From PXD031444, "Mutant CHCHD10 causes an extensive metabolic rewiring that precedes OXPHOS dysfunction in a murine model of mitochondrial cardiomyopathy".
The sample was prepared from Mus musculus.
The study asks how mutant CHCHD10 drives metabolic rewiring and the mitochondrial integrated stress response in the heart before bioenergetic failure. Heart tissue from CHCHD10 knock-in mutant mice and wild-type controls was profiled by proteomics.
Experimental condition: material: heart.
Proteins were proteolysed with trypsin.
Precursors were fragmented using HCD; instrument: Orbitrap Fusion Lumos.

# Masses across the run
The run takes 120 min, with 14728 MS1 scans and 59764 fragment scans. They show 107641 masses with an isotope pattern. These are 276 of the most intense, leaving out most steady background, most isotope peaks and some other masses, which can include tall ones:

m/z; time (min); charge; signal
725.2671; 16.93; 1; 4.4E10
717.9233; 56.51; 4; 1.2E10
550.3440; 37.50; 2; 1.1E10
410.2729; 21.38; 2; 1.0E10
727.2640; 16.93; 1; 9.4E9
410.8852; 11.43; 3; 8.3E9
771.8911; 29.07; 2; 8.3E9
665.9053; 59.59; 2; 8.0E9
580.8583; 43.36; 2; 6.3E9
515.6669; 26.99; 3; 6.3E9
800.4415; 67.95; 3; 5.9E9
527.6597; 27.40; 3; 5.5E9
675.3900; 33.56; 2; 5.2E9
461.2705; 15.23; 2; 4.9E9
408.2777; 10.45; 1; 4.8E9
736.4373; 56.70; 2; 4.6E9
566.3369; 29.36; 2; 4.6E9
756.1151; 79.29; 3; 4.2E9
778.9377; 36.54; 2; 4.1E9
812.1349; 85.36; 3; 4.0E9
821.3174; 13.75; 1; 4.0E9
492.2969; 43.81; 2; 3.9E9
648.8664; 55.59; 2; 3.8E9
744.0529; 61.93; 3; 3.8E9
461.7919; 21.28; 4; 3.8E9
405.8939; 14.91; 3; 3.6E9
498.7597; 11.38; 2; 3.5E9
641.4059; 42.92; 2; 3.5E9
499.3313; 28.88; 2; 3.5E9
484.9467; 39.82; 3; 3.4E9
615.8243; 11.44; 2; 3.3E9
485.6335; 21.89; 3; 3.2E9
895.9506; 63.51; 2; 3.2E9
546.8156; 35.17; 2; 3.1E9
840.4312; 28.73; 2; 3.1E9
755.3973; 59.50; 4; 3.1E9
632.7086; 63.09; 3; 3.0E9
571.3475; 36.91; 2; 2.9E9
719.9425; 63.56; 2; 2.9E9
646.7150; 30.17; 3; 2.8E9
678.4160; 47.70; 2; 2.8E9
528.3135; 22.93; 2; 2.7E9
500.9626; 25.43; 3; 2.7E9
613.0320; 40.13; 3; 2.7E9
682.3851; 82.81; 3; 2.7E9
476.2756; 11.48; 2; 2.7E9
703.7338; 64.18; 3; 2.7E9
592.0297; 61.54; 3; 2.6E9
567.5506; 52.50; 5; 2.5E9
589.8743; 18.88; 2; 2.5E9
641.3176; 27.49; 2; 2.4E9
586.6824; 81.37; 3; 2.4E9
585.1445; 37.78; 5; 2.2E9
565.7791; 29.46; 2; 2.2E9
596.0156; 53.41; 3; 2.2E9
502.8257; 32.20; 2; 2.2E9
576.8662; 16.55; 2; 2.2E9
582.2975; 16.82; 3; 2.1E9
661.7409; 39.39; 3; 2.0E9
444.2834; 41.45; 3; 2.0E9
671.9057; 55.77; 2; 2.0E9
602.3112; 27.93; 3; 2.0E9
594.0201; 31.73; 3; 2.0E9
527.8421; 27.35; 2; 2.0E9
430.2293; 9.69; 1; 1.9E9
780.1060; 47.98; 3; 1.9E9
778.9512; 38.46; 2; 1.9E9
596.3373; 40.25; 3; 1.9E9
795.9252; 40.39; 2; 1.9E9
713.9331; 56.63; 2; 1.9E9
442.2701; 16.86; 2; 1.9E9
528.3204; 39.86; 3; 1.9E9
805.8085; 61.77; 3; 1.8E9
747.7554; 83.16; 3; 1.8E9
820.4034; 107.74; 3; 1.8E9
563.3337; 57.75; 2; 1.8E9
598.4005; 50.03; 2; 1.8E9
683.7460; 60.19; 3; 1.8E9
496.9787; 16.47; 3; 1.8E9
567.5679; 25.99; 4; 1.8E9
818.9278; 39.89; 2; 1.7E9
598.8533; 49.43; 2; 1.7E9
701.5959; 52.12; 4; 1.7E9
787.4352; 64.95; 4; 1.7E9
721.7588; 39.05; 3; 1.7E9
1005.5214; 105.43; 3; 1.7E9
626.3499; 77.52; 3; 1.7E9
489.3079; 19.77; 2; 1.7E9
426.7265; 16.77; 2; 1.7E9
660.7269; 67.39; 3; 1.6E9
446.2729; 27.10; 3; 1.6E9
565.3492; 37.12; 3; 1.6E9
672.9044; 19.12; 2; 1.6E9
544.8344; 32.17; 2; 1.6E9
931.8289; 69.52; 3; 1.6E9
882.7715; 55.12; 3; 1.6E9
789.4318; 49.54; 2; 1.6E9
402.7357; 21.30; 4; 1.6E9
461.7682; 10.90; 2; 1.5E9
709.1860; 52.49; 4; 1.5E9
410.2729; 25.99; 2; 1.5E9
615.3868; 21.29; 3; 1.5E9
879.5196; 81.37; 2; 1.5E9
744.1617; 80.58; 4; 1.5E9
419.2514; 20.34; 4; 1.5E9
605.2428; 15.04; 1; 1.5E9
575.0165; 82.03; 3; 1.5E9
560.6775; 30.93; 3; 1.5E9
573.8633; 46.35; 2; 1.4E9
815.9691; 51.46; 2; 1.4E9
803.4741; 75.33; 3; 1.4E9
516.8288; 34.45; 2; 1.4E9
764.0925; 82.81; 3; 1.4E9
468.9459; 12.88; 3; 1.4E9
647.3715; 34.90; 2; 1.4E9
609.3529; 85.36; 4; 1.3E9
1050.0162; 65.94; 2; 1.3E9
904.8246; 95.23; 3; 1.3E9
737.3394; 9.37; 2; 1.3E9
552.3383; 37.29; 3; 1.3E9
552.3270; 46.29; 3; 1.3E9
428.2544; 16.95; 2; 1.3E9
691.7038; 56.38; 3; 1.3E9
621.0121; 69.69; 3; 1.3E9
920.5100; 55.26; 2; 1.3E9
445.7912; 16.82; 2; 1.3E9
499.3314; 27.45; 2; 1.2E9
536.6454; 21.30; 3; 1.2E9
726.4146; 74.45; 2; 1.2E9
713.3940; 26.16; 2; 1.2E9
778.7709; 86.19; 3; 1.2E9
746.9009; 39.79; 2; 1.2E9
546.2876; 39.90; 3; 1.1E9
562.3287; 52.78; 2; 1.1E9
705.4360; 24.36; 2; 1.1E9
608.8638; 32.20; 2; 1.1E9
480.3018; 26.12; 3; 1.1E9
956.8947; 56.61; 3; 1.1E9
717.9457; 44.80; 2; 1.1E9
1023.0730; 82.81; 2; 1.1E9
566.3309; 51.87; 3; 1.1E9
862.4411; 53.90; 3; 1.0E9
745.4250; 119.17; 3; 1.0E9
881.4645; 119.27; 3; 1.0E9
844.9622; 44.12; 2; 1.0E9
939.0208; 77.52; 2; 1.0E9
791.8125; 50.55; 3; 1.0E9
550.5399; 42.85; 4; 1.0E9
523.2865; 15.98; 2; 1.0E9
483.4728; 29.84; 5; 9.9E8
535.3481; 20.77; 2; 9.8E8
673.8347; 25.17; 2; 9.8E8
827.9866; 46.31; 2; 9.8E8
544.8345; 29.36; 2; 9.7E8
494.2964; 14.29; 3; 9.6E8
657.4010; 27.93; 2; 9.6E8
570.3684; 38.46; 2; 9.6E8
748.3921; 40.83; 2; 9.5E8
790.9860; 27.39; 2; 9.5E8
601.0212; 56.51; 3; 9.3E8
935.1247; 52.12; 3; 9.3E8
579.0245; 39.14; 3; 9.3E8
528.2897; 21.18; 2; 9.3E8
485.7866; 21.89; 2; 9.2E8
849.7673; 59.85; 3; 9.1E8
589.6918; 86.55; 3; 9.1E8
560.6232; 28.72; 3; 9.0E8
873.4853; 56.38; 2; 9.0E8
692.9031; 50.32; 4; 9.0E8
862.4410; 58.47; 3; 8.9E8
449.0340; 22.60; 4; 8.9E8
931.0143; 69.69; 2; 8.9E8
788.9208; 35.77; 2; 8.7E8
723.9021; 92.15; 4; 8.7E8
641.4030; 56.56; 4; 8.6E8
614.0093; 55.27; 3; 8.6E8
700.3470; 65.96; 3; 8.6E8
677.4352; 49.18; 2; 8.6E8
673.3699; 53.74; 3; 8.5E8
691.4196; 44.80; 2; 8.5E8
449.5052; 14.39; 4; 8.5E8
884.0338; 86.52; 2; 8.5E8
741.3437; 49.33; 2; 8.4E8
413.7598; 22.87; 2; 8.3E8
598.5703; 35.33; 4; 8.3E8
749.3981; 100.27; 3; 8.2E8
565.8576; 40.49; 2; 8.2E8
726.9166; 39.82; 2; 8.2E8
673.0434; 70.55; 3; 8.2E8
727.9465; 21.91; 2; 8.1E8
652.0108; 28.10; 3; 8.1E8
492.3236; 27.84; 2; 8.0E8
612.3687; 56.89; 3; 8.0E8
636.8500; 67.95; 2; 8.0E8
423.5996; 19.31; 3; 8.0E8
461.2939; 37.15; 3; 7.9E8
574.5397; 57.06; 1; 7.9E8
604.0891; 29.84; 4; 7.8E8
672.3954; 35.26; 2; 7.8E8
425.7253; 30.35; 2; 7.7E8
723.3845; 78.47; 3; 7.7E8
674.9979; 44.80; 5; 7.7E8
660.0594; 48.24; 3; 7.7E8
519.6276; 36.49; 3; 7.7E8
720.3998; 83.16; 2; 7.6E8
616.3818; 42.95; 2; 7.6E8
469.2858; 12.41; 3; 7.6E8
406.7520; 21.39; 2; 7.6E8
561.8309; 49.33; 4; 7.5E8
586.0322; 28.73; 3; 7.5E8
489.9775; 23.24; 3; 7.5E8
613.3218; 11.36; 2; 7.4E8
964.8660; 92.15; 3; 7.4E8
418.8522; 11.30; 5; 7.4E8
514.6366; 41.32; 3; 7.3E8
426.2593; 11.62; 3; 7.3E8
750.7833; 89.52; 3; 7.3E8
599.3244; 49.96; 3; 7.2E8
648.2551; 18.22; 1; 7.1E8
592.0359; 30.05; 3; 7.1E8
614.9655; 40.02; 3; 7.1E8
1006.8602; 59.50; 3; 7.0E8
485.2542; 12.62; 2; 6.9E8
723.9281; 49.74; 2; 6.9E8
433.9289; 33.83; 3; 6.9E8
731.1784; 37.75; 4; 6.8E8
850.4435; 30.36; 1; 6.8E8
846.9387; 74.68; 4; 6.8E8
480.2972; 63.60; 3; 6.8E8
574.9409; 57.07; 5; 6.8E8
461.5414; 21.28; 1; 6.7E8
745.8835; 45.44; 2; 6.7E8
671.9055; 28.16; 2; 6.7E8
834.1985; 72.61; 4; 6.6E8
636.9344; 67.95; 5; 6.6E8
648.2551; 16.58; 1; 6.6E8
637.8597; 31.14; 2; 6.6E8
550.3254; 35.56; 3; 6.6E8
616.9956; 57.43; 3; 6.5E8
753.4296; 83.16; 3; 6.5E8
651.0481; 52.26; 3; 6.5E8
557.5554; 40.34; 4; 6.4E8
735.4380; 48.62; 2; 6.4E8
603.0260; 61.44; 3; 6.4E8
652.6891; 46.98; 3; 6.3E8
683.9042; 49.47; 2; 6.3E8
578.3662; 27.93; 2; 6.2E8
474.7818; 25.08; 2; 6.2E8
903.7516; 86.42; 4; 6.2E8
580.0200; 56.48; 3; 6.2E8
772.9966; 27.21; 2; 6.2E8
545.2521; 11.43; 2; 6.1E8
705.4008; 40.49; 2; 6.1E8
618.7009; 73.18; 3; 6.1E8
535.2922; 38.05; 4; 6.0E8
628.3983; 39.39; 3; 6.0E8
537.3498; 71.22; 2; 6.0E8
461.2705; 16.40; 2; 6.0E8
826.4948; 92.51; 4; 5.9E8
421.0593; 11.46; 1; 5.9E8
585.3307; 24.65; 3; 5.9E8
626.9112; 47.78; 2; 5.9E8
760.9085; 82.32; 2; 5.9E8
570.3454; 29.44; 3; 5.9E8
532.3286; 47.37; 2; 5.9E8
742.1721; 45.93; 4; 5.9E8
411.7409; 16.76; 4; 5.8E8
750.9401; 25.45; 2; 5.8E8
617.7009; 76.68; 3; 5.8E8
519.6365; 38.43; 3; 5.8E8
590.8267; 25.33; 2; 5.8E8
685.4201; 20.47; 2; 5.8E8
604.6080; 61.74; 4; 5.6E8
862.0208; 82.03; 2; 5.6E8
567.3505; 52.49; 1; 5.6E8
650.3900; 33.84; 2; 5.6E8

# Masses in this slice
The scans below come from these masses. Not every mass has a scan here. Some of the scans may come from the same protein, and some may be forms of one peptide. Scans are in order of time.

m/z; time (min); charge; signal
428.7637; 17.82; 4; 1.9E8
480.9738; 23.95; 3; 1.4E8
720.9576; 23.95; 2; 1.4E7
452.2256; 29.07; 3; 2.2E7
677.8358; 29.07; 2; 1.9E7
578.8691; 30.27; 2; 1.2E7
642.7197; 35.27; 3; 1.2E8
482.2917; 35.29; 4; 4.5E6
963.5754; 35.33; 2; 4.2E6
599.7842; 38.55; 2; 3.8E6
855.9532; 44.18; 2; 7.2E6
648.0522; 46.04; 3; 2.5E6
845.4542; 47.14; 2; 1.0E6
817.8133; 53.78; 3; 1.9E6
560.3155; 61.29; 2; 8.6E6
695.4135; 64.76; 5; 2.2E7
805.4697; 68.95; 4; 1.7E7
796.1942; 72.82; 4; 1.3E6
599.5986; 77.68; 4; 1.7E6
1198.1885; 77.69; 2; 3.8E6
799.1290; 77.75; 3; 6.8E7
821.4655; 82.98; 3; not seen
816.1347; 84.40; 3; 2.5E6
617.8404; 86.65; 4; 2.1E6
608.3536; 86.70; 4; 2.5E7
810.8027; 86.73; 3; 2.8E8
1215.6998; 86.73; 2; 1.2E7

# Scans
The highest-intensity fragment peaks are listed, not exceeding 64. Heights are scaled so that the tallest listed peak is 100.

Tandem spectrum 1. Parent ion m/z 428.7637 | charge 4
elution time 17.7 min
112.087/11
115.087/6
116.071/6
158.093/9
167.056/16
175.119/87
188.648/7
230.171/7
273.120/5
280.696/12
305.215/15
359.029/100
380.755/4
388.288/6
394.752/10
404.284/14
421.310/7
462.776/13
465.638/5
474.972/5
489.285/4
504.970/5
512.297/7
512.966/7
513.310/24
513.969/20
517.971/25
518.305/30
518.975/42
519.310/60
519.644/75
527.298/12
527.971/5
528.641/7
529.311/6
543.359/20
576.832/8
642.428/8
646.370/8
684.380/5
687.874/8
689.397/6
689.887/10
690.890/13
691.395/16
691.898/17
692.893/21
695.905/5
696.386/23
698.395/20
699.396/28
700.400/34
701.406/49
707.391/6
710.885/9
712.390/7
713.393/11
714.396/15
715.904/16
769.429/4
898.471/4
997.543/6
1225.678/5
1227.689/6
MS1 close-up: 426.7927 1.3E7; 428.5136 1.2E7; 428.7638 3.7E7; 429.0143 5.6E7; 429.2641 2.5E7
Explained peaks: {"175.119": "y1", "462.776": "y5(2+)", "527.298": "y6(2+)", "576.832": "y7(2+)", "404.284": "b1", "280.696": "b2(2+)", "394.752": "b4(2+)", "474.972": "b7(3+)", "513.310": "b8(3+)", "158.093": "y1-NH3", "273.120": "y2-NH3", "646.370": "y8-NH3(2+)", "543.359": "b2-NH3", "642.428": "b3-NH3", "112.087": "imm R-NH3", "305.215": "intact tag"}
Call: [TMTpro]-VRVETTK[TMTpro]DR (very high)
Source protein: Myosin-binding protein C, cardiac-type (Mybpc3, O70468)

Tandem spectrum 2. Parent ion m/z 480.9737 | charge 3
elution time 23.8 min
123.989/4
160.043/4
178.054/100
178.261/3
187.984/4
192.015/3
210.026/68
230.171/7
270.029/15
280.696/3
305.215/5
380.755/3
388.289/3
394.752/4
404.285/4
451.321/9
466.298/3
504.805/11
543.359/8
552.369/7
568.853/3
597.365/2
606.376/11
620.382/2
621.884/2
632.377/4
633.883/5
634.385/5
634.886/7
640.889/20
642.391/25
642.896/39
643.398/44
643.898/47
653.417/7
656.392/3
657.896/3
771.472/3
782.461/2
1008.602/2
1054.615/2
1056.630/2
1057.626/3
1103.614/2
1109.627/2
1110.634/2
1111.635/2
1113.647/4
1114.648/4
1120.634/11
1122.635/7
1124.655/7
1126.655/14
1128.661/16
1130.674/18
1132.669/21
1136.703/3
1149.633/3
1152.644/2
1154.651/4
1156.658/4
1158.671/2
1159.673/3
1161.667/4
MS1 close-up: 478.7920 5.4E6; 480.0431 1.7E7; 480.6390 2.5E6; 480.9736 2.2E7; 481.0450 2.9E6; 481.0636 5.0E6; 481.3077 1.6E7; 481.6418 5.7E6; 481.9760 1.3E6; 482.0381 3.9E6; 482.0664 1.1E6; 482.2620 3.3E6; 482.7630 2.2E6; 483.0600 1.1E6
Against scan 1, this peptide measures about 271.13 Da lighter. The peaks in common include that scan's b1, b2(2+) and b4(2+).
Explained peaks: {"451.321": "y1", "552.369": "y2", "653.417": "y3", "782.461": "y4", "404.285": "b1", "280.696": "b2(2+)", "394.752": "b4(2+)", "543.359": "b2-NH3", "771.472": "b4-NH3", "305.215": "intact tag"}
Call: [TMTpro]-VRVETTK[TMTpro] (high)
Source protein: Myosin-binding protein C, cardiac-type (Mybpc3, O70468)

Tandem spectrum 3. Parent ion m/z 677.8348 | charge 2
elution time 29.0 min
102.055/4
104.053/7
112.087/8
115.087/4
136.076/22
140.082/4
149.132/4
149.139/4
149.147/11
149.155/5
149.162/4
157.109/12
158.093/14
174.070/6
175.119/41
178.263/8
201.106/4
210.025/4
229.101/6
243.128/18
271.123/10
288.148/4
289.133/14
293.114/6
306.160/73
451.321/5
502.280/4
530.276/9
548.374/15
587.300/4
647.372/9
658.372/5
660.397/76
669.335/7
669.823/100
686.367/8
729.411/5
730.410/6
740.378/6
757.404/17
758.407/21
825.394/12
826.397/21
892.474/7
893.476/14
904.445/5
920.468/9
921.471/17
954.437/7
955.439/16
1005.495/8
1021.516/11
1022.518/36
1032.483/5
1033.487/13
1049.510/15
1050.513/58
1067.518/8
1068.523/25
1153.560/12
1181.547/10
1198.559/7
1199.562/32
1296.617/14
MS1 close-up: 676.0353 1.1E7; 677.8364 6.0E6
Explained peaks: {"175.119": "y1", "306.160": "y2", "825.394": "y7", "954.437": "y8", "1067.518": "y9", "1198.559": "y10", "288.148": "b2", "530.276": "b4", "587.300": "b5", "686.367": "b6", "757.404": "b7", "920.468": "b8", "1049.510": "b9", "157.109": "y1-H2O", "158.093": "y1-NH3", "289.133": "y2-NH3", "271.123": "b2-NH3", "669.335": "b6-NH3", "740.378": "b7-NH3", "1032.483": "b9-NH3", "502.280": "a4", "658.372": "a6", "729.411": "a7", "892.474": "a8", "1021.516": "a9", "102.055": "imm E", "104.053": "imm M", "112.087": "imm R-NH3", "136.076": "imm Y"}
Call: RMIEGVAYEMR (very high)
Source protein: Myosin-binding protein C, cardiac-type (Mybpc3, O70468)

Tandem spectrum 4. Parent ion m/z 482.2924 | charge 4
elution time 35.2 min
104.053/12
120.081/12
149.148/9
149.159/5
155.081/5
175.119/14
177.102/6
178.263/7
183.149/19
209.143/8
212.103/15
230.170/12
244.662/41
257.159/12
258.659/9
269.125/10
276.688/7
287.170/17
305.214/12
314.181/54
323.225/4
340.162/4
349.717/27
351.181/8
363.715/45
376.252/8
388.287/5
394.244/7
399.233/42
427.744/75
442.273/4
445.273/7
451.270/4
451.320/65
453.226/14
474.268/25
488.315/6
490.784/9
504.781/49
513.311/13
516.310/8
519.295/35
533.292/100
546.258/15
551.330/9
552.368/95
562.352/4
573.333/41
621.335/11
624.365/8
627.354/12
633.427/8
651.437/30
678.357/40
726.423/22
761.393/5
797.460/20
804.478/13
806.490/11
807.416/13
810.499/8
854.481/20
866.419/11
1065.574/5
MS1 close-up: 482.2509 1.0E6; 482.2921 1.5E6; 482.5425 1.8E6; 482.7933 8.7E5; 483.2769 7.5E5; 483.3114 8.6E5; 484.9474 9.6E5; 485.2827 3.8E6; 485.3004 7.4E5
Explained peaks: {"451.320": "y1", "552.368": "y2", "276.688": "y2(2+)", "651.437": "y3", "488.315": "y7(2+)", "376.252": "b1", "513.311": "b2", "257.159": "b2(2+)", "627.354": "b3", "314.181": "b3(2+)", "726.423": "b4", "363.715": "b4(2+)", "797.460": "b5", "399.233": "b5(2+)", "854.481": "b6", "427.744": "b6(2+)", "504.781": "b8(2+)", "1065.574": "b9", "533.292": "b9(2+)", "633.427": "y3-H2O", "155.081": "internal-GP", "212.103": "internal-GPG", "269.125": "internal-GPGG", "305.214": "intact tag"}
Call: [TMTpro]-AHNVAGPGGPIVTK[TMTpro] (very high)
Source protein: Myosin-binding protein C, cardiac-type (Mybpc3, O70468)

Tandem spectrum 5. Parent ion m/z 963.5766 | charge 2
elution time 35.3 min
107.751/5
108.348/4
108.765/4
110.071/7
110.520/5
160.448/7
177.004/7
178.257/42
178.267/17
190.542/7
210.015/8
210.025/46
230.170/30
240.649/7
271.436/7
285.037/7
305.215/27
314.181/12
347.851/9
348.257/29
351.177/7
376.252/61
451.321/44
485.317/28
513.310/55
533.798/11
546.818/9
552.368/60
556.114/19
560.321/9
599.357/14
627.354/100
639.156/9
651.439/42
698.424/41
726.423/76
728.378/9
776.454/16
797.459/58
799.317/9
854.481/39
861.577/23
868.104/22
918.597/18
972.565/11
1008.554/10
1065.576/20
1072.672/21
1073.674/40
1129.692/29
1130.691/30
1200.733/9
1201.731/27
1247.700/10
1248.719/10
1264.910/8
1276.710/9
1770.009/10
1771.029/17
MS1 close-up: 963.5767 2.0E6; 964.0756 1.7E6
Same neutral mass as scan 4, in a different charge state and at about the same time. The peaks in common include scan 4's b3, b4, b5, b6, b9, y1, y2 and y3.
Explained peaks: {"451.321": "y1", "552.368": "y2", "651.439": "y3", "861.577": "y5", "918.597": "y6", "1072.672": "y8", "1129.692": "y9", "1200.733": "y10", "376.252": "b1", "513.310": "b2", "627.354": "b3", "726.423": "b4", "797.459": "b5", "854.481": "b6", "1008.554": "b8", "1065.576": "b9", "698.424": "y12-H2O(2+)", "348.257": "a1", "485.317": "a2", "599.357": "a3", "351.177": "internal-HNV", "110.071": "imm H", "305.215": "intact tag", "1130.691": "y9 iso1"}
Call: [TMTpro]-AHNVAGPGGPIVTK[TMTpro] (very high)
Source protein: Myosin-binding protein C, cardiac-type (Mybpc3, O70468)

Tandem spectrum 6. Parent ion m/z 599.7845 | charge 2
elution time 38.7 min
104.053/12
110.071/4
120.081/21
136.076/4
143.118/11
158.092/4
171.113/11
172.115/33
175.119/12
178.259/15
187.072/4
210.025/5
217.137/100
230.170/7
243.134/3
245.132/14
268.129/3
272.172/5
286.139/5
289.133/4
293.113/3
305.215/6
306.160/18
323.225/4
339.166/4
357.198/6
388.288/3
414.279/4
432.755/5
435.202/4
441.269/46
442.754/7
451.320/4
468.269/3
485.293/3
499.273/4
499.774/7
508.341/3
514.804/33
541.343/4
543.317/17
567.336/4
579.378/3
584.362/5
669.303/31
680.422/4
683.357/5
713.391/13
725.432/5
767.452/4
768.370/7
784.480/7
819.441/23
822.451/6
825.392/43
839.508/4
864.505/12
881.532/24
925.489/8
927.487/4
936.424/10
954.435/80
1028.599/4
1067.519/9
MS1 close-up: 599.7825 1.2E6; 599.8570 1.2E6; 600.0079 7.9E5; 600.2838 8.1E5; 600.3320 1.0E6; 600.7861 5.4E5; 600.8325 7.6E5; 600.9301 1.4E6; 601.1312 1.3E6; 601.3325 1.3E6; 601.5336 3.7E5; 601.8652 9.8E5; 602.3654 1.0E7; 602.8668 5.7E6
Compared with scan 3, the neutral mass is about 156.10 Da lighter. Recurring here: that scan's y1, y2, y7, y8 and y9.
Explained peaks: {"175.119": "y1", "306.160": "y2", "435.202": "y3", "669.303": "y5", "768.370": "y6", "825.392": "y7", "954.435": "y8", "1067.519": "y9", "245.132": "b2", "158.092": "y1-NH3", "289.133": "y2-NH3", "936.424": "y8-H2O", "217.137": "a2", "143.118": "internal-VA-CO", "171.113": "internal-VA", "187.072": "internal-EG", "243.134": "internal-IE", "268.129": "internal-EGV-H2O", "286.139": "internal-EGV", "293.113": "internal-YE", "104.053": "imm M", "136.076": "imm Y"}
Call: MIEGVAYEMR (very high)
Source protein: Myosin-binding protein C, cardiac-type (Mybpc3, O70468)

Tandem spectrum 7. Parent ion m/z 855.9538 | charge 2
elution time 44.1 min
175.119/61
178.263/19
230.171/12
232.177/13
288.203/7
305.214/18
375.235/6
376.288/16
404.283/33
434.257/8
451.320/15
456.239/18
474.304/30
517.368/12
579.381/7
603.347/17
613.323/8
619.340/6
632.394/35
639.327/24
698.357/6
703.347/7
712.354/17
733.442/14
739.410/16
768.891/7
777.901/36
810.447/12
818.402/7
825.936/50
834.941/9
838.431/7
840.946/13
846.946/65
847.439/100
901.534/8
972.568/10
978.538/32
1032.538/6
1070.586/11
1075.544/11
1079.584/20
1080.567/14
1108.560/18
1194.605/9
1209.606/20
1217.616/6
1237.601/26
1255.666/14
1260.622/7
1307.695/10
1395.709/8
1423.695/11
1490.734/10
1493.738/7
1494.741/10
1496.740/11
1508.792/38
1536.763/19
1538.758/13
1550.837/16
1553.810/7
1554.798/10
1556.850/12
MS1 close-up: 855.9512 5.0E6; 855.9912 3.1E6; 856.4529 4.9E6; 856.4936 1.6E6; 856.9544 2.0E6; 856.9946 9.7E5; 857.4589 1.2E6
Explained peaks: {"175.119": "y1", "288.203": "y2", "375.235": "y3", "474.304": "y4", "603.347": "y5", "1070.586": "y10", "1255.666": "y12", "456.239": "b1", "1108.560": "b8", "1237.601": "b9", "1423.695": "b11", "613.323": "a3", "1080.567": "a8", "1209.606": "a9", "1395.709": "a11", "846.946": "prec-H2O(2+)", "847.439": "prec-NH3(2+)", "305.214": "intact tag"}
Call: [TMTpro]-EGQPLAGEEVSIR and a sodium ion in place of a proton (+21.982 Da), position not fixed by the fragments (high)
Source protein: Myosin-binding protein C, cardiac-type (Mybpc3, O70468)

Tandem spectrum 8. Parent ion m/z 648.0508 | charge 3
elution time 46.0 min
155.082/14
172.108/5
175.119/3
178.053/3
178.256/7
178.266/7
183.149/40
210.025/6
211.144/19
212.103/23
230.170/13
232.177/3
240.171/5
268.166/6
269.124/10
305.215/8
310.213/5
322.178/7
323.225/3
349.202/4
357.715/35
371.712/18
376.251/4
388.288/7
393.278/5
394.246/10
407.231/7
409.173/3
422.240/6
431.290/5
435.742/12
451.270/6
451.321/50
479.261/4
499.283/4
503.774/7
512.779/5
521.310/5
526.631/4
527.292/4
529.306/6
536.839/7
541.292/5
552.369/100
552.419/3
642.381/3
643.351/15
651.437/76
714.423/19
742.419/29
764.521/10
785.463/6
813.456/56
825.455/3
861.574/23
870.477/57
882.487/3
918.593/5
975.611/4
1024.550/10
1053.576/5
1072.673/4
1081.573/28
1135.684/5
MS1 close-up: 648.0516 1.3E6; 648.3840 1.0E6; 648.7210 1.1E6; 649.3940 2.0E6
Compared with scan 4, the neutral mass is about 15.99 Da heavier. The peaks in common include that scan's b1, y1, y2 and y3. Moved by the same mass, divided by the ion's charge: that scan's b2 to 529.306, b3 to 643.351, b3(2+) to 322.178, b4 to 742.419, b4(2+) to 371.712.
Explained peaks: {"451.321": "y1", "552.369": "y2", "651.437": "y3", "764.521": "y4", "861.574": "y5", "431.290": "y5(2+)", "918.593": "y6", "975.611": "y7", "1072.673": "y8", "536.839": "y8(2+)", "376.251": "b1", "529.306": "b2", "643.351": "b3", "322.178": "b3(2+)", "742.419": "b4", "371.712": "b4(2+)", "813.456": "b5", "407.231": "b5(2+)", "870.477": "b6", "435.742": "b6(2+)", "1024.550": "b8", "512.779": "b8(2+)", "1081.573": "b9", "541.292": "b9(2+)", "503.774": "b8-H2O(2+)", "714.423": "a4", "785.463": "a5", "1053.576": "a9", "642.381": "prec-NH3(3+)", "155.082": "internal-GP", "183.149": "internal-PI-CO", "211.144": "internal-PI", "212.103": "internal-GPG", "268.166": "internal-GPI", "269.124": "internal-GPGG", "310.213": "internal-PIV", "422.240": "internal-PGGPI", "521.310": "internal-PGGPIV", "305.215": "intact tag"}
Call: [TMTpro]-AH[Oxidation]NVAGPGGPIVTK[TMTpro] (high)
Source protein: Myosin-binding protein C, cardiac-type (Mybpc3, O70468)

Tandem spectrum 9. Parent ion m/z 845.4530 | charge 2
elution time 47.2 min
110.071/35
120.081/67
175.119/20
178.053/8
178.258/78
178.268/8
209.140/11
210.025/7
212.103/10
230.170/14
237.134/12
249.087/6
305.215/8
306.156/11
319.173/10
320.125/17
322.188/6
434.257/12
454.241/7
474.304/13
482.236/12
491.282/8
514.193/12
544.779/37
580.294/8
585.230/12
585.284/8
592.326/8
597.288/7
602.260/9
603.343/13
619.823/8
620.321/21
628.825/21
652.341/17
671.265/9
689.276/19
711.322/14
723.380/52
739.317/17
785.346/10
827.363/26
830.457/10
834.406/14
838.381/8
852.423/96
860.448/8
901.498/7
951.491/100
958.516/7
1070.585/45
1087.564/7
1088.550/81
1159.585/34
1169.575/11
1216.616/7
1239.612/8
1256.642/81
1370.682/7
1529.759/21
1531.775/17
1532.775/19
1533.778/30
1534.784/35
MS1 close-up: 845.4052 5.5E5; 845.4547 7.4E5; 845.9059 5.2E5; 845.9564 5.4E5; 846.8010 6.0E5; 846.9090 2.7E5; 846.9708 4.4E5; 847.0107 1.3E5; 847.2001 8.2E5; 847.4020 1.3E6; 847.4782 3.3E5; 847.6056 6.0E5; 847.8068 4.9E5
Relative to scan 7, the neutral mass is about 21.00 Da lighter. Recurring here: scan 7's y1, y4, y5 and y10. Moved by the same mass: that scan's b8 to 1087.564.
Explained peaks: {"175.119": "y1", "474.304": "y4", "603.343": "y5", "860.448": "y8", "1070.585": "y10", "1256.642": "y12", "628.825": "y12(2+)", "434.257": "b1", "491.282": "b2", "620.321": "b3", "830.457": "b5", "901.498": "b6", "958.516": "b7", "1087.564": "b8", "1239.612": "y12-NH3", "619.823": "y12-H2O(2+)", "592.326": "a3", "597.288": "internal-PLAGEE", "305.215": "intact tag"}
Call: [TMTpro]-EGQ[Deamidated]PLAGEEVSIR (very high)
Source protein: Myosin-binding protein C, cardiac-type (Mybpc3, O70468)

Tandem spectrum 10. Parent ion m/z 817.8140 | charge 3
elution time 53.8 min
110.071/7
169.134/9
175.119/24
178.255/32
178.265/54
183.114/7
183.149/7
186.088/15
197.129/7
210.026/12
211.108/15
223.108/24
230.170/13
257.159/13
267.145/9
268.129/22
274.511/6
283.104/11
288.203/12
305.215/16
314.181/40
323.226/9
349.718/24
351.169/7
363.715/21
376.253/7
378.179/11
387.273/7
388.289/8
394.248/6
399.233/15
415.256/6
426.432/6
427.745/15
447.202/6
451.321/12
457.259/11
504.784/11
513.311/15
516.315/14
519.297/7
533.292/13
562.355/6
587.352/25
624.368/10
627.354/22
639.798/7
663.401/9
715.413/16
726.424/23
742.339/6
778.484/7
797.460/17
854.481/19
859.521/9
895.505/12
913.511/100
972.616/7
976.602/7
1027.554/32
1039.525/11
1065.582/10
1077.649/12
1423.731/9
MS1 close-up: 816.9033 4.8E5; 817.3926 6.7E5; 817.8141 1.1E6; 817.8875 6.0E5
Compared with scan 4, this peptide measures about 525.28 Da heavier. Recurring here: that scan's b4(2+), b5, b5(2+), b6, b6(2+), b8(2+), b9 and b9(2+). Moved by the same mass: scan 4's y1 to 976.602 (y6 here), y2 to 1077.649 (y7 here).
Explained peaks: {"415.256": "y4", "976.602": "y6", "1077.649": "y7", "376.253": "b1", "513.311": "b2", "257.159": "b2(2+)", "627.354": "b3", "314.181": "b3(2+)", "726.424": "b4", "363.715": "b4(2+)", "797.460": "b5", "399.233": "b5(2+)", "854.481": "b6", "427.745": "b6(2+)", "504.784": "b8(2+)", "1065.582": "b9", "533.292": "b9(2+)", "663.401": "internal-TK[TMTpro]E", "110.071": "imm H", "305.215": "intact tag"}
Call: [TMTpro]-AHNVAGPGGPIVTK[TMTpro]EPVTV (very high)
Source protein: Myosin-binding protein C, cardiac-type (Mybpc3, O70468)

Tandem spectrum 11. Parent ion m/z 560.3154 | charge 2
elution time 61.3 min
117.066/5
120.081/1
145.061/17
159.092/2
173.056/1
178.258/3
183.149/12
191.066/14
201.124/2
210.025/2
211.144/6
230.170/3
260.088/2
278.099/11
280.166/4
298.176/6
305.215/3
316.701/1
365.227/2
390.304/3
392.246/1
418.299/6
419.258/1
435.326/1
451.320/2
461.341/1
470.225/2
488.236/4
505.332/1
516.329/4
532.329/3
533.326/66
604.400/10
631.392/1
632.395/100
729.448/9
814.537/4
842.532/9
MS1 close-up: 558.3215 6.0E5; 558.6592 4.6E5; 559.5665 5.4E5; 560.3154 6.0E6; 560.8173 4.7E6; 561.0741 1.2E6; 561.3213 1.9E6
Explained peaks: {"191.066": "y2", "278.099": "y3", "488.236": "y5", "418.299": "b1", "533.326": "b2", "632.395": "b3", "729.448": "b4", "842.532": "b5", "173.056": "y2-H2O", "260.088": "y3-H2O", "470.225": "y5-H2O", "390.304": "a1", "505.332": "a2", "604.400": "a3", "814.537": "a5", "117.066": "internal-SG-CO", "145.061": "internal-SG", "183.149": "internal-PI-CO", "201.124": "internal-IS", "211.144": "internal-PI", "280.166": "internal-PIS-H2O", "298.176": "internal-PIS", "305.215": "intact tag"}
Call: [TMTpro]-LDVPISGD (very high)
Source protein: Myosin-binding protein C, cardiac-type (Mybpc3, O70468)

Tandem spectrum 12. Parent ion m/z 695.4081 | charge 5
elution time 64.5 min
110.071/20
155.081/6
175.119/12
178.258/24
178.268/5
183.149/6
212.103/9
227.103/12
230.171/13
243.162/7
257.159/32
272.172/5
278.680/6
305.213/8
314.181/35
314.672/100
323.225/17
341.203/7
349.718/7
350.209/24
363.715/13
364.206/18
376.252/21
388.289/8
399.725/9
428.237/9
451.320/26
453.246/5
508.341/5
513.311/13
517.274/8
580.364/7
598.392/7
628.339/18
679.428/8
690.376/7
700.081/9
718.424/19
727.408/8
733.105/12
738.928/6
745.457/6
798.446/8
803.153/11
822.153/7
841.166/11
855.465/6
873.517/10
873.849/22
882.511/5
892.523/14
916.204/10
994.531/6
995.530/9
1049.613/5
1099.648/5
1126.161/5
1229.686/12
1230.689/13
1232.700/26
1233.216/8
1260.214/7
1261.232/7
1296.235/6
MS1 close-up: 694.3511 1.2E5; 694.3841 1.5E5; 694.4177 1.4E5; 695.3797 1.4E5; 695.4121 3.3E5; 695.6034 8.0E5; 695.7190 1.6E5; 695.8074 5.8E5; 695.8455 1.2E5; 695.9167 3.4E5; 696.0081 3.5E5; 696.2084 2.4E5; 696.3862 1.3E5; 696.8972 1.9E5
Compared with scan 10, the neutral mass is about 1021.58 Da heavier. Shared peaks include that scan's b1, b2 and b2(2+).
Explained peaks: {"175.119": "y1", "272.172": "y2", "718.424": "y12(2+)", "1049.613": "y15(2+)", "700.081": "y15(3+)", "733.105": "y16(3+)", "803.153": "y18(3+)", "822.153": "y19(3+)", "841.166": "y20(3+)", "873.517": "y21(3+)", "892.523": "y22(3+)", "916.204": "y23(3+)", "376.252": "b1", "513.311": "b2", "257.159": "b2(2+)", "628.339": "b3", "314.672": "b3(2+)", "727.408": "b4", "364.206": "b4(2+)", "798.446": "b5", "399.725": "b5(2+)", "855.465": "b6", "428.237": "b6(2+)", "155.081": "internal-GP", "212.103": "internal-GPG", "227.103": "internal-EP", "110.071": "imm H", "305.213": "intact tag", "873.849": "y21(3+) iso1"}
Call: [TMTpro]-AHN[Deamidated]VAGPGGPIVTK[TMTpro]EPVTVQEILQRPR (very high)
Source protein: Myosin-binding protein C, cardiac-type (Mybpc3, O70468)

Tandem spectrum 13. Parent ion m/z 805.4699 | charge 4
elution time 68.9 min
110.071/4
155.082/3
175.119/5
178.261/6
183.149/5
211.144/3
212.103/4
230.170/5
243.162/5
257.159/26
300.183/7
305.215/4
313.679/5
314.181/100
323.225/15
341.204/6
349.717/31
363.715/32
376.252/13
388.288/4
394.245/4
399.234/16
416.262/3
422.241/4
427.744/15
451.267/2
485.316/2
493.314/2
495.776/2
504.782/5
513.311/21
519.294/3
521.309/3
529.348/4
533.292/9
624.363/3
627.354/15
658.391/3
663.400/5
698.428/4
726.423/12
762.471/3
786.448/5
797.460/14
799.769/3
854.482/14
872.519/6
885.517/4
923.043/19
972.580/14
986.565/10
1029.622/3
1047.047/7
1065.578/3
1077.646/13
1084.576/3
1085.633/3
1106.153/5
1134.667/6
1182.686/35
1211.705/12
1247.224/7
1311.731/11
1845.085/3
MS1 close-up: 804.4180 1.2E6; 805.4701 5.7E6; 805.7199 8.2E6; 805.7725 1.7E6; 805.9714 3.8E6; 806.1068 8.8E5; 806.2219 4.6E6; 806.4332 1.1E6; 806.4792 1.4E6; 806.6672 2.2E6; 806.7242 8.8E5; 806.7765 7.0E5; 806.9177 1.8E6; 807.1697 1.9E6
Against scan 10, the neutral mass is about 767.43 Da heavier. Shared peaks include that scan's b4(2+), b5, b5(2+), b6, b6(2+), b8(2+), b9 and b9(2+). Shifted by that mass: scan 10's y4 to 1182.686 (y10 here), y7 to 1845.085 (y13 here).
Explained peaks: {"175.119": "y1", "416.262": "y3", "529.348": "y4", "658.391": "y5", "786.448": "y6", "885.517": "y7", "986.565": "y8", "1085.633": "y9", "1182.686": "y10", "1311.731": "y11", "872.519": "y12(2+)", "1845.085": "y13", "923.043": "y13(2+)", "972.580": "y14(2+)", "1077.646": "y16(2+)", "1106.153": "y17(2+)", "1134.667": "y18(2+)", "1211.705": "y20(2+)", "1247.224": "y21(2+)", "376.252": "b1", "513.311": "b2", "257.159": "b2(2+)", "627.354": "b3", "314.181": "b3(2+)", "726.423": "b4", "363.715": "b4(2+)", "797.460": "b5", "399.234": "b5(2+)", "854.482": "b6", "427.744": "b6(2+)", "504.782": "b8(2+)", "1065.578": "b9", "533.292": "b9(2+)", "495.776": "b8-H2O(2+)", "485.316": "a2", "698.428": "a4", "155.082": "internal-GP", "183.149": "internal-PI-CO", "211.144": "internal-PI", "212.103": "internal-GPG", "422.241": "internal-PGGPI", "521.309": "internal-PGGPIV", "663.400": "internal-TK[TMTpro]E", "762.471": "internal-VTK[TMTpro]E", "110.071": "imm H", "305.215": "intact tag"}
Call: [TMTpro]-AHNVAGPGGPIVTK[TMTpro]EPVTVQEILQR (very high)
Source protein: Myosin-binding protein C, cardiac-type (Mybpc3, O70468)

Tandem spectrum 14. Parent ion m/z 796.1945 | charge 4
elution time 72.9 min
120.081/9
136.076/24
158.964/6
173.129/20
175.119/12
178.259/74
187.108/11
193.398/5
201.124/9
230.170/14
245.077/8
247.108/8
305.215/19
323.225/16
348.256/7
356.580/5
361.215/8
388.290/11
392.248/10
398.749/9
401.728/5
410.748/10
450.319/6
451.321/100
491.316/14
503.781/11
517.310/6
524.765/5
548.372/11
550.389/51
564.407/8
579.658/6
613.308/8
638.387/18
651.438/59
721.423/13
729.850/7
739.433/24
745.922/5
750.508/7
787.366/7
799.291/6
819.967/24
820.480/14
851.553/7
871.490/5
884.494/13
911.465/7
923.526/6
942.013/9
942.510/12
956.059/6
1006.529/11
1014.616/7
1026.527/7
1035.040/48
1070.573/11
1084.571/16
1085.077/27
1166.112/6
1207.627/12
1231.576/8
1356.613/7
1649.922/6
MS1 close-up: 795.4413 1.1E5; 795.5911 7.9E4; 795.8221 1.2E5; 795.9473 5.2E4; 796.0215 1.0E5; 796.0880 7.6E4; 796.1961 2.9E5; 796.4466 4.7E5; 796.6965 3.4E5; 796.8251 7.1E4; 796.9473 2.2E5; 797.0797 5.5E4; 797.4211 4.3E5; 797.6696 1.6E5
Explained peaks: {"451.321": "y1", "550.389": "y2", "651.438": "y3", "750.508": "y4", "851.553": "y5", "1014.616": "y6", "392.248": "b1", "491.316": "b2", "638.387": "b3", "721.423": "b4", "819.967": "b10(2+)", "884.494": "b11(2+)", "942.013": "b12(2+)", "1006.529": "b13(2+)", "1035.040": "b14(2+)", "1084.571": "b15(2+)", "1166.112": "b16(2+)", "1026.527": "b14-NH3(2+)", "1207.627": "b17-H2O(2+)", "173.129": "internal-TV-CO", "201.124": "internal-TV", "245.077": "internal-ED", "120.081": "imm F", "136.076": "imm Y", "305.215": "intact tag", "942.510": "b12(2+) iso1", "1085.077": "b15(2+) iso1"}
Call: [TMTpro]-SVFT[Dehydrated]VEGAEK[TMTpro]EDEGVYTVTVK[TMTpro] (low) or [TMTpro]-SVFTVE[Dehydrated]GAEK[TMTpro]EDEGVYTVTVK[TMTpro] (very low)
Source protein: Myosin-binding protein C, cardiac-type (Mybpc3, O70468), if the peptide is right

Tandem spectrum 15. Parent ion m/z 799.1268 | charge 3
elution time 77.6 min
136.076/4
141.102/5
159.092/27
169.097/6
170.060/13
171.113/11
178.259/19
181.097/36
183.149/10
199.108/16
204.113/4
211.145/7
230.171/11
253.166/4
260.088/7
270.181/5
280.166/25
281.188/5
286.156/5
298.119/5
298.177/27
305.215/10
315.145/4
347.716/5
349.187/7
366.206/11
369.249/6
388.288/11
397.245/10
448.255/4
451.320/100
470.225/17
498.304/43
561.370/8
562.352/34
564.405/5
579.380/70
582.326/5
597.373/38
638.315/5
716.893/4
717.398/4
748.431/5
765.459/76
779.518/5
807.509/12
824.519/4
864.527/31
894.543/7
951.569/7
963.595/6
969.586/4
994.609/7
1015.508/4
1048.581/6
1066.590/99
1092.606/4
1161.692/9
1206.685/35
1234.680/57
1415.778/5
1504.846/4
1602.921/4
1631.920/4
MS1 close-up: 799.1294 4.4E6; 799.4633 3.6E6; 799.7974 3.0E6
Explained peaks: {"451.320": "y1", "579.380": "y2", "765.459": "y3", "864.527": "y4", "963.595": "y5", "1161.692": "y7", "498.304": "b4", "597.373": "b5", "347.716": "b6(2+)", "807.509": "b7", "894.543": "b8", "951.569": "b9", "1066.590": "b10", "582.326": "b11(2+)", "1234.680": "b12", "716.893": "b14(2+)", "561.370": "y2-H2O", "562.352": "y2-NH3", "748.431": "y3-NH3", "253.166": "b2-NH3", "1048.581": "b10-H2O", "779.518": "a7", "1206.685": "a12", "141.102": "internal-PA-CO", "169.097": "internal-PA", "171.113": "internal-PT-CO", "181.097": "internal-PT-H2O", "183.149": "internal-PI-CO", "199.108": "internal-PT", "211.145": "internal-PI", "260.088": "internal-SGD", "280.166": "internal-PIS-H2O", "286.156": "internal-VW", "298.177": "internal-PIS", "315.145": "internal-WQ", "397.245": "internal-VPIS", "470.225": "internal-PISGD", "159.092": "imm W", "305.215": "intact tag", "717.398": "b14(2+) iso1"}
Call: LRLDVPISGDPAPTVVWQK[TMTpro] (very high)
Source protein: Myosin-binding protein C, cardiac-type (Mybpc3, O70468)

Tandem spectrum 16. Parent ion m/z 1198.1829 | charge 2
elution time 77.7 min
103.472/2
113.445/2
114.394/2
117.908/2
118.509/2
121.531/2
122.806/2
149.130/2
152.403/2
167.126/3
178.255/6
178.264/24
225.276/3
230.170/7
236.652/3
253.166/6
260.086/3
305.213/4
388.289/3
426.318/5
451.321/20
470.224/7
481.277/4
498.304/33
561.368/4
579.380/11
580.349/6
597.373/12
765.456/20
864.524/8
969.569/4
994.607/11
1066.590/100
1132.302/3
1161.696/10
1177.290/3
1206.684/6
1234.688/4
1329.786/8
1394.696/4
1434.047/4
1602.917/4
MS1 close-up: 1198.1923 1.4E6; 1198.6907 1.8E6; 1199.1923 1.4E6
The same neutral mass as scan 15, in a different charge state and at about the same time. Shared peaks include that scan's b5, b10, b12, y1, y2, y3, y4 and y7.
Explained peaks: {"451.321": "y1", "579.380": "y2", "765.456": "y3", "864.524": "y4", "1161.696": "y7", "1329.786": "y9", "498.304": "b4", "597.373": "b5", "1066.590": "b10", "1234.688": "b12", "561.368": "y2-H2O", "253.166": "b2-NH3", "481.277": "b4-NH3", "580.349": "b5-NH3", "1206.684": "a12", "260.086": "internal-SGD", "470.224": "internal-PISGD", "305.213": "intact tag"}
Call: LRLDVPISGDPAPTVVWQK[TMTpro] (high)
Source protein: Myosin-binding protein C, cardiac-type (Mybpc3, O70468)

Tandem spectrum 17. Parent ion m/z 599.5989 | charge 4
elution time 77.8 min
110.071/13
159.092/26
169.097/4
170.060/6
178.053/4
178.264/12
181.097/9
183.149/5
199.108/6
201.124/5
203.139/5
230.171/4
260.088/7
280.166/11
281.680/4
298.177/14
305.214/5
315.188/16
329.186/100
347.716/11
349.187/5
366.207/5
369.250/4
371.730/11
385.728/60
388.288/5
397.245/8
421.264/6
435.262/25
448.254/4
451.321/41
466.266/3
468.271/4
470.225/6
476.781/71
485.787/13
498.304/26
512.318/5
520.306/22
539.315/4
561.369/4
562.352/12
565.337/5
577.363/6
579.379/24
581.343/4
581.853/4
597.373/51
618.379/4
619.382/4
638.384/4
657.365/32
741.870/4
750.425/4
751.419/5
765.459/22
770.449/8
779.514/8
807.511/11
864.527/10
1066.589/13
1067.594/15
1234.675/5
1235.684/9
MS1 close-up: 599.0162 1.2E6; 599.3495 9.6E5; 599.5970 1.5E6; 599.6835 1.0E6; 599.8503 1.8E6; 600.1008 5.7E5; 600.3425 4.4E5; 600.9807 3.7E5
Same neutral mass as scan 15, in a different charge state and at about the same time. Shared peaks include that scan's b6(2+), b7, b10, b12, y1, y2, y3 and y4.
Explained peaks: {"451.321": "y1", "579.379": "y2", "765.459": "y3", "864.527": "y4", "751.419": "y11(2+)", "498.304": "b4", "597.373": "b5", "347.716": "b6(2+)", "807.511": "b7", "1066.589": "b10", "1234.675": "b12", "561.369": "y2-H2O", "562.352": "y2-NH3", "281.680": "y2-NH3(2+)", "657.365": "b13-H2O(2+)", "779.514": "a7", "260.088": "internal-SGD", "280.166": "internal-PIS-H2O", "298.177": "internal-PIS", "397.245": "internal-VPIS", "466.266": "internal-PAPTV", "470.225": "internal-PISGD", "565.337": "internal-PAPTVV", "159.092": "imm W", "305.214": "intact tag", "1067.594": "b10 iso1"}
Call: LRLDVPISGDPAPTVVWQK[TMTpro] (very high)
Source protein: Myosin-binding protein C, cardiac-type (Mybpc3, O70468)

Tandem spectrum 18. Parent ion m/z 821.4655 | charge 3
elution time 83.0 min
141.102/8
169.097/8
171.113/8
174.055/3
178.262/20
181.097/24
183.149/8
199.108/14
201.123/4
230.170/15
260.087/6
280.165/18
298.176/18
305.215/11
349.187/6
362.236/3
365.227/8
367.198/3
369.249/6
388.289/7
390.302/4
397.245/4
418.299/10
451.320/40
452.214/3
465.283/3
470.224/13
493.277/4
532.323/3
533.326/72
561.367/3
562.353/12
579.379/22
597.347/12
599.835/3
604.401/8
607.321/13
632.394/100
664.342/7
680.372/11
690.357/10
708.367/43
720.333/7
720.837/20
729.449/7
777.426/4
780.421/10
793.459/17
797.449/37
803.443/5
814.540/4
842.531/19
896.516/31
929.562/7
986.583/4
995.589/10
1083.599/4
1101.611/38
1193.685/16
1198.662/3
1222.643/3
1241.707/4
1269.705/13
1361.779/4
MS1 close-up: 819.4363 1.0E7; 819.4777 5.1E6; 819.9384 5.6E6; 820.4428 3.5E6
Compared with scan 11, this peptide measures about 1342.76 Da heavier. The peaks in common include scan 11's b1, b2, b3, b4 and b5.
Explained peaks: {"451.320": "y1", "579.379": "y2", "797.449": "y3", "896.516": "y4", "995.589": "y5", "1193.685": "y7", "597.347": "y7(2+)", "1361.779": "y9", "418.299": "b1", "533.326": "b2", "632.394": "b3", "729.449": "b4", "842.531": "b5", "929.562": "b6", "986.583": "b7", "1101.611": "b8", "1198.662": "b9", "1269.705": "b10", "561.367": "y2-H2O", "562.353": "y2-NH3", "780.421": "y3-NH3", "1083.599": "b8-H2O", "390.302": "a1", "604.401": "a3", "814.540": "a5", "1241.707": "a10", "141.102": "internal-PA-CO", "169.097": "internal-PA", "171.113": "internal-PT-CO", "181.097": "internal-PT-H2O", "199.108": "internal-PT", "201.123": "internal-IS", "260.087": "internal-SGD", "280.165": "internal-PIS-H2O", "298.176": "internal-PIS", "367.198": "internal-PAPT", "397.245": "internal-VPIS", "470.224": "internal-PISGD", "305.215": "intact tag"}
Call: [TMTpro]-LDVPISGDPAPTVVW[Dioxidation]QK[TMTpro] (high)
Source protein: Myosin-binding protein C, cardiac-type (Mybpc3, O70468)

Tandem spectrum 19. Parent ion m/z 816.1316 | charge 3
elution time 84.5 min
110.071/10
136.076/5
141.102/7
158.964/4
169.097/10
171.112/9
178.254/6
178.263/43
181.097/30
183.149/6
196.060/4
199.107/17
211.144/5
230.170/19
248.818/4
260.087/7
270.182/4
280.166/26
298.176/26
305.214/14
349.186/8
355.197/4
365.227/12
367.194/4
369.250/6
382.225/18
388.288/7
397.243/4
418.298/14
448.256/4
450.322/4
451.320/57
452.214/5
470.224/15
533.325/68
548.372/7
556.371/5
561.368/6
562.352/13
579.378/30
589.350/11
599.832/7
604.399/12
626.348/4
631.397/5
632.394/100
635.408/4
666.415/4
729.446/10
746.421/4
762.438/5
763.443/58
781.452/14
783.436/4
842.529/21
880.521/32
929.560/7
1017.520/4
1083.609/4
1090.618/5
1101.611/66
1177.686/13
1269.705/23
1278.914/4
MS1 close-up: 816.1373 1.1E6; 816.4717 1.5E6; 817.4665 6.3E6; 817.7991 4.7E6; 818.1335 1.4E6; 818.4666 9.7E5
Against scan 18, the neutral mass is about 16.00 Da lighter. Shared peaks include that scan's b3, b4, b5, b6, b8, b10, y1 and y2. Shifted by that mass, divided by the ion's charge: scan 18's y3 to 781.452, y4 to 880.521, y7 to 1177.686, y7(2+) to 589.350.
Explained peaks: {"451.320": "y1", "579.378": "y2", "781.452": "y3", "880.521": "y4", "1177.686": "y7", "589.350": "y7(2+)", "418.298": "b1", "533.325": "b2", "632.394": "b3", "729.446": "b4", "842.529": "b5", "929.560": "b6", "1101.611": "b8", "1269.705": "b10", "561.368": "y2-H2O", "562.352": "y2-NH3", "763.443": "y3-H2O", "1083.609": "b8-H2O", "604.399": "a3", "141.102": "internal-PA-CO", "169.097": "internal-PA", "171.112": "internal-PT-CO", "181.097": "internal-PT-H2O", "183.149": "internal-PI-CO", "199.107": "internal-PT", "211.144": "internal-PI", "260.087": "internal-SGD", "280.166": "internal-PIS-H2O", "298.176": "internal-PIS", "355.197": "internal-PISG", "397.243": "internal-VPIS", "470.224": "internal-PISGD", "305.214": "intact tag"}
Call: [TMTpro]-LDVPISGDPAPTVVW[Oxidation]QK[TMTpro] (high)
Source protein: Myosin-binding protein C, cardiac-type (Mybpc3, O70468)

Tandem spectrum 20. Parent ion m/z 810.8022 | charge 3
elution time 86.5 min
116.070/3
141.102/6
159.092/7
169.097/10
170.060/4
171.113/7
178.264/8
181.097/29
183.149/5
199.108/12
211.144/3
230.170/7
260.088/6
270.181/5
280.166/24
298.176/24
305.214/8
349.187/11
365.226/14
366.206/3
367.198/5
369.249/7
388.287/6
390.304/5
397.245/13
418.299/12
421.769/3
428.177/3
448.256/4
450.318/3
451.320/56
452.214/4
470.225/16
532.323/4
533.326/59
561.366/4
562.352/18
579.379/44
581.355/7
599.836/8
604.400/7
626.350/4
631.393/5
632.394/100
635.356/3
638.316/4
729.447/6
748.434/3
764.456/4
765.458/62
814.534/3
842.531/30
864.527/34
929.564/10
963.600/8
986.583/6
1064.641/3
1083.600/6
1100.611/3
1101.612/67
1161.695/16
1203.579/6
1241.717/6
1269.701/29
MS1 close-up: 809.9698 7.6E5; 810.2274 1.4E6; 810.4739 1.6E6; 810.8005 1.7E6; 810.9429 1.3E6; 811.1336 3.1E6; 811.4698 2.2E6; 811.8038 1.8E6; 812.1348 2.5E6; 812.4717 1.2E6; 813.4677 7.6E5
Compared with scan 19, the neutral mass is about 15.99 Da lighter. The peaks in common include that scan's b3, b4, b5, b6, b8, b10, y1 and y2. Moved by the same mass, divided by the ion's charge: that scan's y3 to 765.458, y4 to 864.527, y7 to 1161.695, y7(2+) to 581.355.
Explained peaks: {"451.320": "y1", "579.379": "y2", "765.458": "y3", "864.527": "y4", "963.600": "y5", "1064.641": "y6", "1161.695": "y7", "581.355": "y7(2+)", "418.299": "b1", "533.326": "b2", "632.394": "b3", "729.447": "b4", "842.531": "b5", "929.564": "b6", "986.583": "b7", "1101.612": "b8", "1269.701": "b10", "561.366": "y2-H2O", "562.352": "y2-NH3", "748.434": "y3-NH3", "1083.600": "b8-H2O", "390.304": "a1", "604.400": "a3", "814.534": "a5", "141.102": "internal-PA-CO", "169.097": "internal-PA", "171.113": "internal-PT-CO", "181.097": "internal-PT-H2O", "183.149": "internal-PI-CO", "199.108": "internal-PT", "211.144": "internal-PI", "260.088": "internal-SGD", "280.166": "internal-PIS-H2O", "298.176": "internal-PIS", "367.198": "internal-PAPT", "397.245": "internal-VPIS", "470.225": "internal-PISGD", "159.092": "imm W", "305.214": "intact tag"}
Call: [TMTpro]-LDVPISGDPAPTVVWQK[TMTpro] (very high)
Source protein: Myosin-binding protein C, cardiac-type (Mybpc3, O70468)

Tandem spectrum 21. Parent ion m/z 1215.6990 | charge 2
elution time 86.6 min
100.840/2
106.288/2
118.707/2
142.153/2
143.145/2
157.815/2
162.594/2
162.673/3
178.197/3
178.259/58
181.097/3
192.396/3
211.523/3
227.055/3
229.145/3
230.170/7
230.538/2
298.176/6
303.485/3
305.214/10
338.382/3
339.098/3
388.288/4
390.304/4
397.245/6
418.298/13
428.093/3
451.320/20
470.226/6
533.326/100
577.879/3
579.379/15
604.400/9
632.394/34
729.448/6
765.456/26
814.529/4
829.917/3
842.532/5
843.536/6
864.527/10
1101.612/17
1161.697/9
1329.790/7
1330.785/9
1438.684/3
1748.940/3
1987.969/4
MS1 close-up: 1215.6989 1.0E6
The same neutral mass as scan 20, at another charge and at about the same time. The peaks in common include scan 20's b4, b5, b8, y1, y2, y3, y4 and y7.
Explained peaks: {"451.320": "y1", "579.379": "y2", "765.456": "y3", "864.527": "y4", "1161.697": "y7", "1329.790": "y9", "418.298": "b1", "533.326": "b2", "632.394": "b3", "729.448": "b4", "842.532": "b5", "1101.612": "b8", "390.304": "a1", "604.400": "a3", "298.176": "internal-PIS", "397.245": "internal-VPIS", "470.226": "internal-PISGD", "305.214": "intact tag", "843.536": "b5 iso1", "1330.785": "y9 iso1"}
Call: [TMTpro]-LDVPISGDPAPTVVWQK[TMTpro] (very high)
Source protein: Myosin-binding protein C, cardiac-type (Mybpc3, O70468)

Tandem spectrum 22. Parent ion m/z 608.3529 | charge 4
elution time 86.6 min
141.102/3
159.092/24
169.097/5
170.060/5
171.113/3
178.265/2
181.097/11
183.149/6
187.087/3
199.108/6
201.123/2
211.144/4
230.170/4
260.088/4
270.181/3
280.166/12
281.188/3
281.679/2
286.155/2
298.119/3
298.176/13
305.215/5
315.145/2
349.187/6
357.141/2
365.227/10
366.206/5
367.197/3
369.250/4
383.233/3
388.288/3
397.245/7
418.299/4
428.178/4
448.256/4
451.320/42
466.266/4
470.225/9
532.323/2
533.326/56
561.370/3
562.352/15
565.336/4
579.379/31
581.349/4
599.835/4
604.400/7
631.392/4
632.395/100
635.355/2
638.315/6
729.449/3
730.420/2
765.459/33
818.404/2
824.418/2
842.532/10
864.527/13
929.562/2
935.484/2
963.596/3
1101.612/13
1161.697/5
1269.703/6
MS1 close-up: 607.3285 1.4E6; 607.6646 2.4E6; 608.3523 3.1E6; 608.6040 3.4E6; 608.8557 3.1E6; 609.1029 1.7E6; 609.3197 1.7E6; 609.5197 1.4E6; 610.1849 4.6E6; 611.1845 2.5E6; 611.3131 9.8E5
The same neutral mass as scan 21, at another charge and at about the same time. Shared peaks include that scan's b4, b5, b8, y1, y2, y3, y4 and y7.
Explained peaks: {"451.320": "y1", "579.379": "y2", "765.459": "y3", "383.233": "y3(2+)", "864.527": "y4", "963.596": "y5", "1161.697": "y7", "581.349": "y7(2+)", "418.299": "b1", "533.326": "b2", "632.395": "b3", "729.449": "b4", "842.532": "b5", "929.562": "b6", "1101.612": "b8", "1269.703": "b10", "561.370": "y2-H2O", "562.352": "y2-NH3", "281.679": "y2-NH3(2+)", "604.400": "a3", "141.102": "internal-PA-CO", "169.097": "internal-PA", "171.113": "internal-PT-CO", "181.097": "internal-PT-H2O", "183.149": "internal-PI-CO", "199.108": "internal-PT", "201.123": "internal-IS", "211.144": "internal-PI", "260.088": "internal-SGD", "280.166": "internal-PIS-H2O", "286.155": "internal-VW", "298.176": "internal-PIS", "315.145": "internal-WQ", "357.141": "internal-SGDP", "367.197": "internal-PAPT", "397.245": "internal-VPIS", "466.266": "internal-PAPTV", "470.225": "internal-PISGD", "565.336": "internal-PAPTVV", "159.092": "imm W", "305.215": "intact tag"}
Call: [TMTpro]-LDVPISGDPAPTVVWQK[TMTpro] (very high)
Source protein: Myosin-binding protein C, cardiac-type (Mybpc3, O70468)

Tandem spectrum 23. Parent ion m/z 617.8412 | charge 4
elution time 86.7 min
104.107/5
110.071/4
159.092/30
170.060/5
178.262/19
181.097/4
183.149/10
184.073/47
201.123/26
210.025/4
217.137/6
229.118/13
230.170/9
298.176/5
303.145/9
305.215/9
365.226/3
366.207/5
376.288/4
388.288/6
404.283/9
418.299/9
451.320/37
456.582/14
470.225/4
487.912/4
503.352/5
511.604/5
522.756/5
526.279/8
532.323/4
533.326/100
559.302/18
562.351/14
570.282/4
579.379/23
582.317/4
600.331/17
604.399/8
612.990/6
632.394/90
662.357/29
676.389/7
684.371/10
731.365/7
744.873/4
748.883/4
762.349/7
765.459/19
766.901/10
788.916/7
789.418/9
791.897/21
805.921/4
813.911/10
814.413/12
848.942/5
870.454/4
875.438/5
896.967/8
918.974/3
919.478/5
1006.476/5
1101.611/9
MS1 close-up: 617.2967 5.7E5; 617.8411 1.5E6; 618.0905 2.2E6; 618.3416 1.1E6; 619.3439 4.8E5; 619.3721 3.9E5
Explained peaks: none
Call: unassigned

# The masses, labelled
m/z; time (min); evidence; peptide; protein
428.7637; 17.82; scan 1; [TMTpro]-VRVETTK[TMTpro]DR; Mybpc3
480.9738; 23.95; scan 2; [TMTpro]-VRVETTK[TMTpro]; Mybpc3
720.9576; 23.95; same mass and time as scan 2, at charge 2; [TMTpro]-VRVETTK[TMTpro]; Mybpc3
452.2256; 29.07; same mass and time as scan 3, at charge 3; RMIEGVAYEMR; Mybpc3
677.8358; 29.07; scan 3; RMIEGVAYEMR; Mybpc3
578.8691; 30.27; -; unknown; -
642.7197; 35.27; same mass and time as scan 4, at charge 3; [TMTpro]-AHNVAGPGGPIVTK[TMTpro]; Mybpc3
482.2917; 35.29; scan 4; [TMTpro]-AHNVAGPGGPIVTK[TMTpro]; Mybpc3
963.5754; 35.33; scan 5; [TMTpro]-AHNVAGPGGPIVTK[TMTpro]; Mybpc3
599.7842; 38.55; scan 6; MIEGVAYEMR; Mybpc3
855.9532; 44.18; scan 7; [TMTpro]-EGQPLAGEEVSIR plus a sodium ion in place of a proton (+21.982 Da), site not determined; Mybpc3
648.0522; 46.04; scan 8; [TMTpro]-AH[Oxidation]NVAGPGGPIVTK[TMTpro]; Mybpc3
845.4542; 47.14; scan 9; [TMTpro]-EGQ[Deamidated]PLAGEEVSIR; Mybpc3
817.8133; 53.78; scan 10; [TMTpro]-AHNVAGPGGPIVTK[TMTpro]EPVTV; Mybpc3
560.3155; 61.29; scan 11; [TMTpro]-LDVPISGD; Mybpc3
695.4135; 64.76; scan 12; [TMTpro]-AHN[Deamidated]VAGPGGPIVTK[TMTpro]EPVTVQEILQRPR; Mybpc3
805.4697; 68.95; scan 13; [TMTpro]-AHNVAGPGGPIVTK[TMTpro]EPVTVQEILQR; Mybpc3
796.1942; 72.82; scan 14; [TMTpro]-SVFT[Dehydrated]VEGAEK[TMTpro]EDEGVYTVTVK[TMTpro] (uncertain); Mybpc3, if the peptide is right
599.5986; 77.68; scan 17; LRLDVPISGDPAPTVVWQK[TMTpro]; Mybpc3
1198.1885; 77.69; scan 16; LRLDVPISGDPAPTVVWQK[TMTpro]; Mybpc3
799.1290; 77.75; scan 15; LRLDVPISGDPAPTVVWQK[TMTpro]; Mybpc3
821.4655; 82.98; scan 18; [TMTpro]-LDVPISGDPAPTVVW[Dioxidation]QK[TMTpro]; Mybpc3
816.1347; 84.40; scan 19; [TMTpro]-LDVPISGDPAPTVVW[Oxidation]QK[TMTpro]; Mybpc3
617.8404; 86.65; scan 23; unknown; -
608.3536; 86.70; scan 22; [TMTpro]-LDVPISGDPAPTVVWQK[TMTpro]; Mybpc3
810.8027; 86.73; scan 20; [TMTpro]-LDVPISGDPAPTVVWQK[TMTpro]; Mybpc3
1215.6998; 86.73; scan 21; [TMTpro]-LDVPISGDPAPTVVWQK[TMTpro]; Mybpc3

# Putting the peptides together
- Scans 1, 2, 3, 4, 5, 6, 7, 8, 9, 10, 11, 12, 13, 15, 16, 17, 18, 19, 20, 21 and 22: 12 peptides of Myosin-binding protein C, cardiac-type (Mybpc3, O70468). These scans cover residues 663-681, 721-729, 831-841, 942-968 and 1006-1018 of its 1270 residues. Scan 14 may belong here too.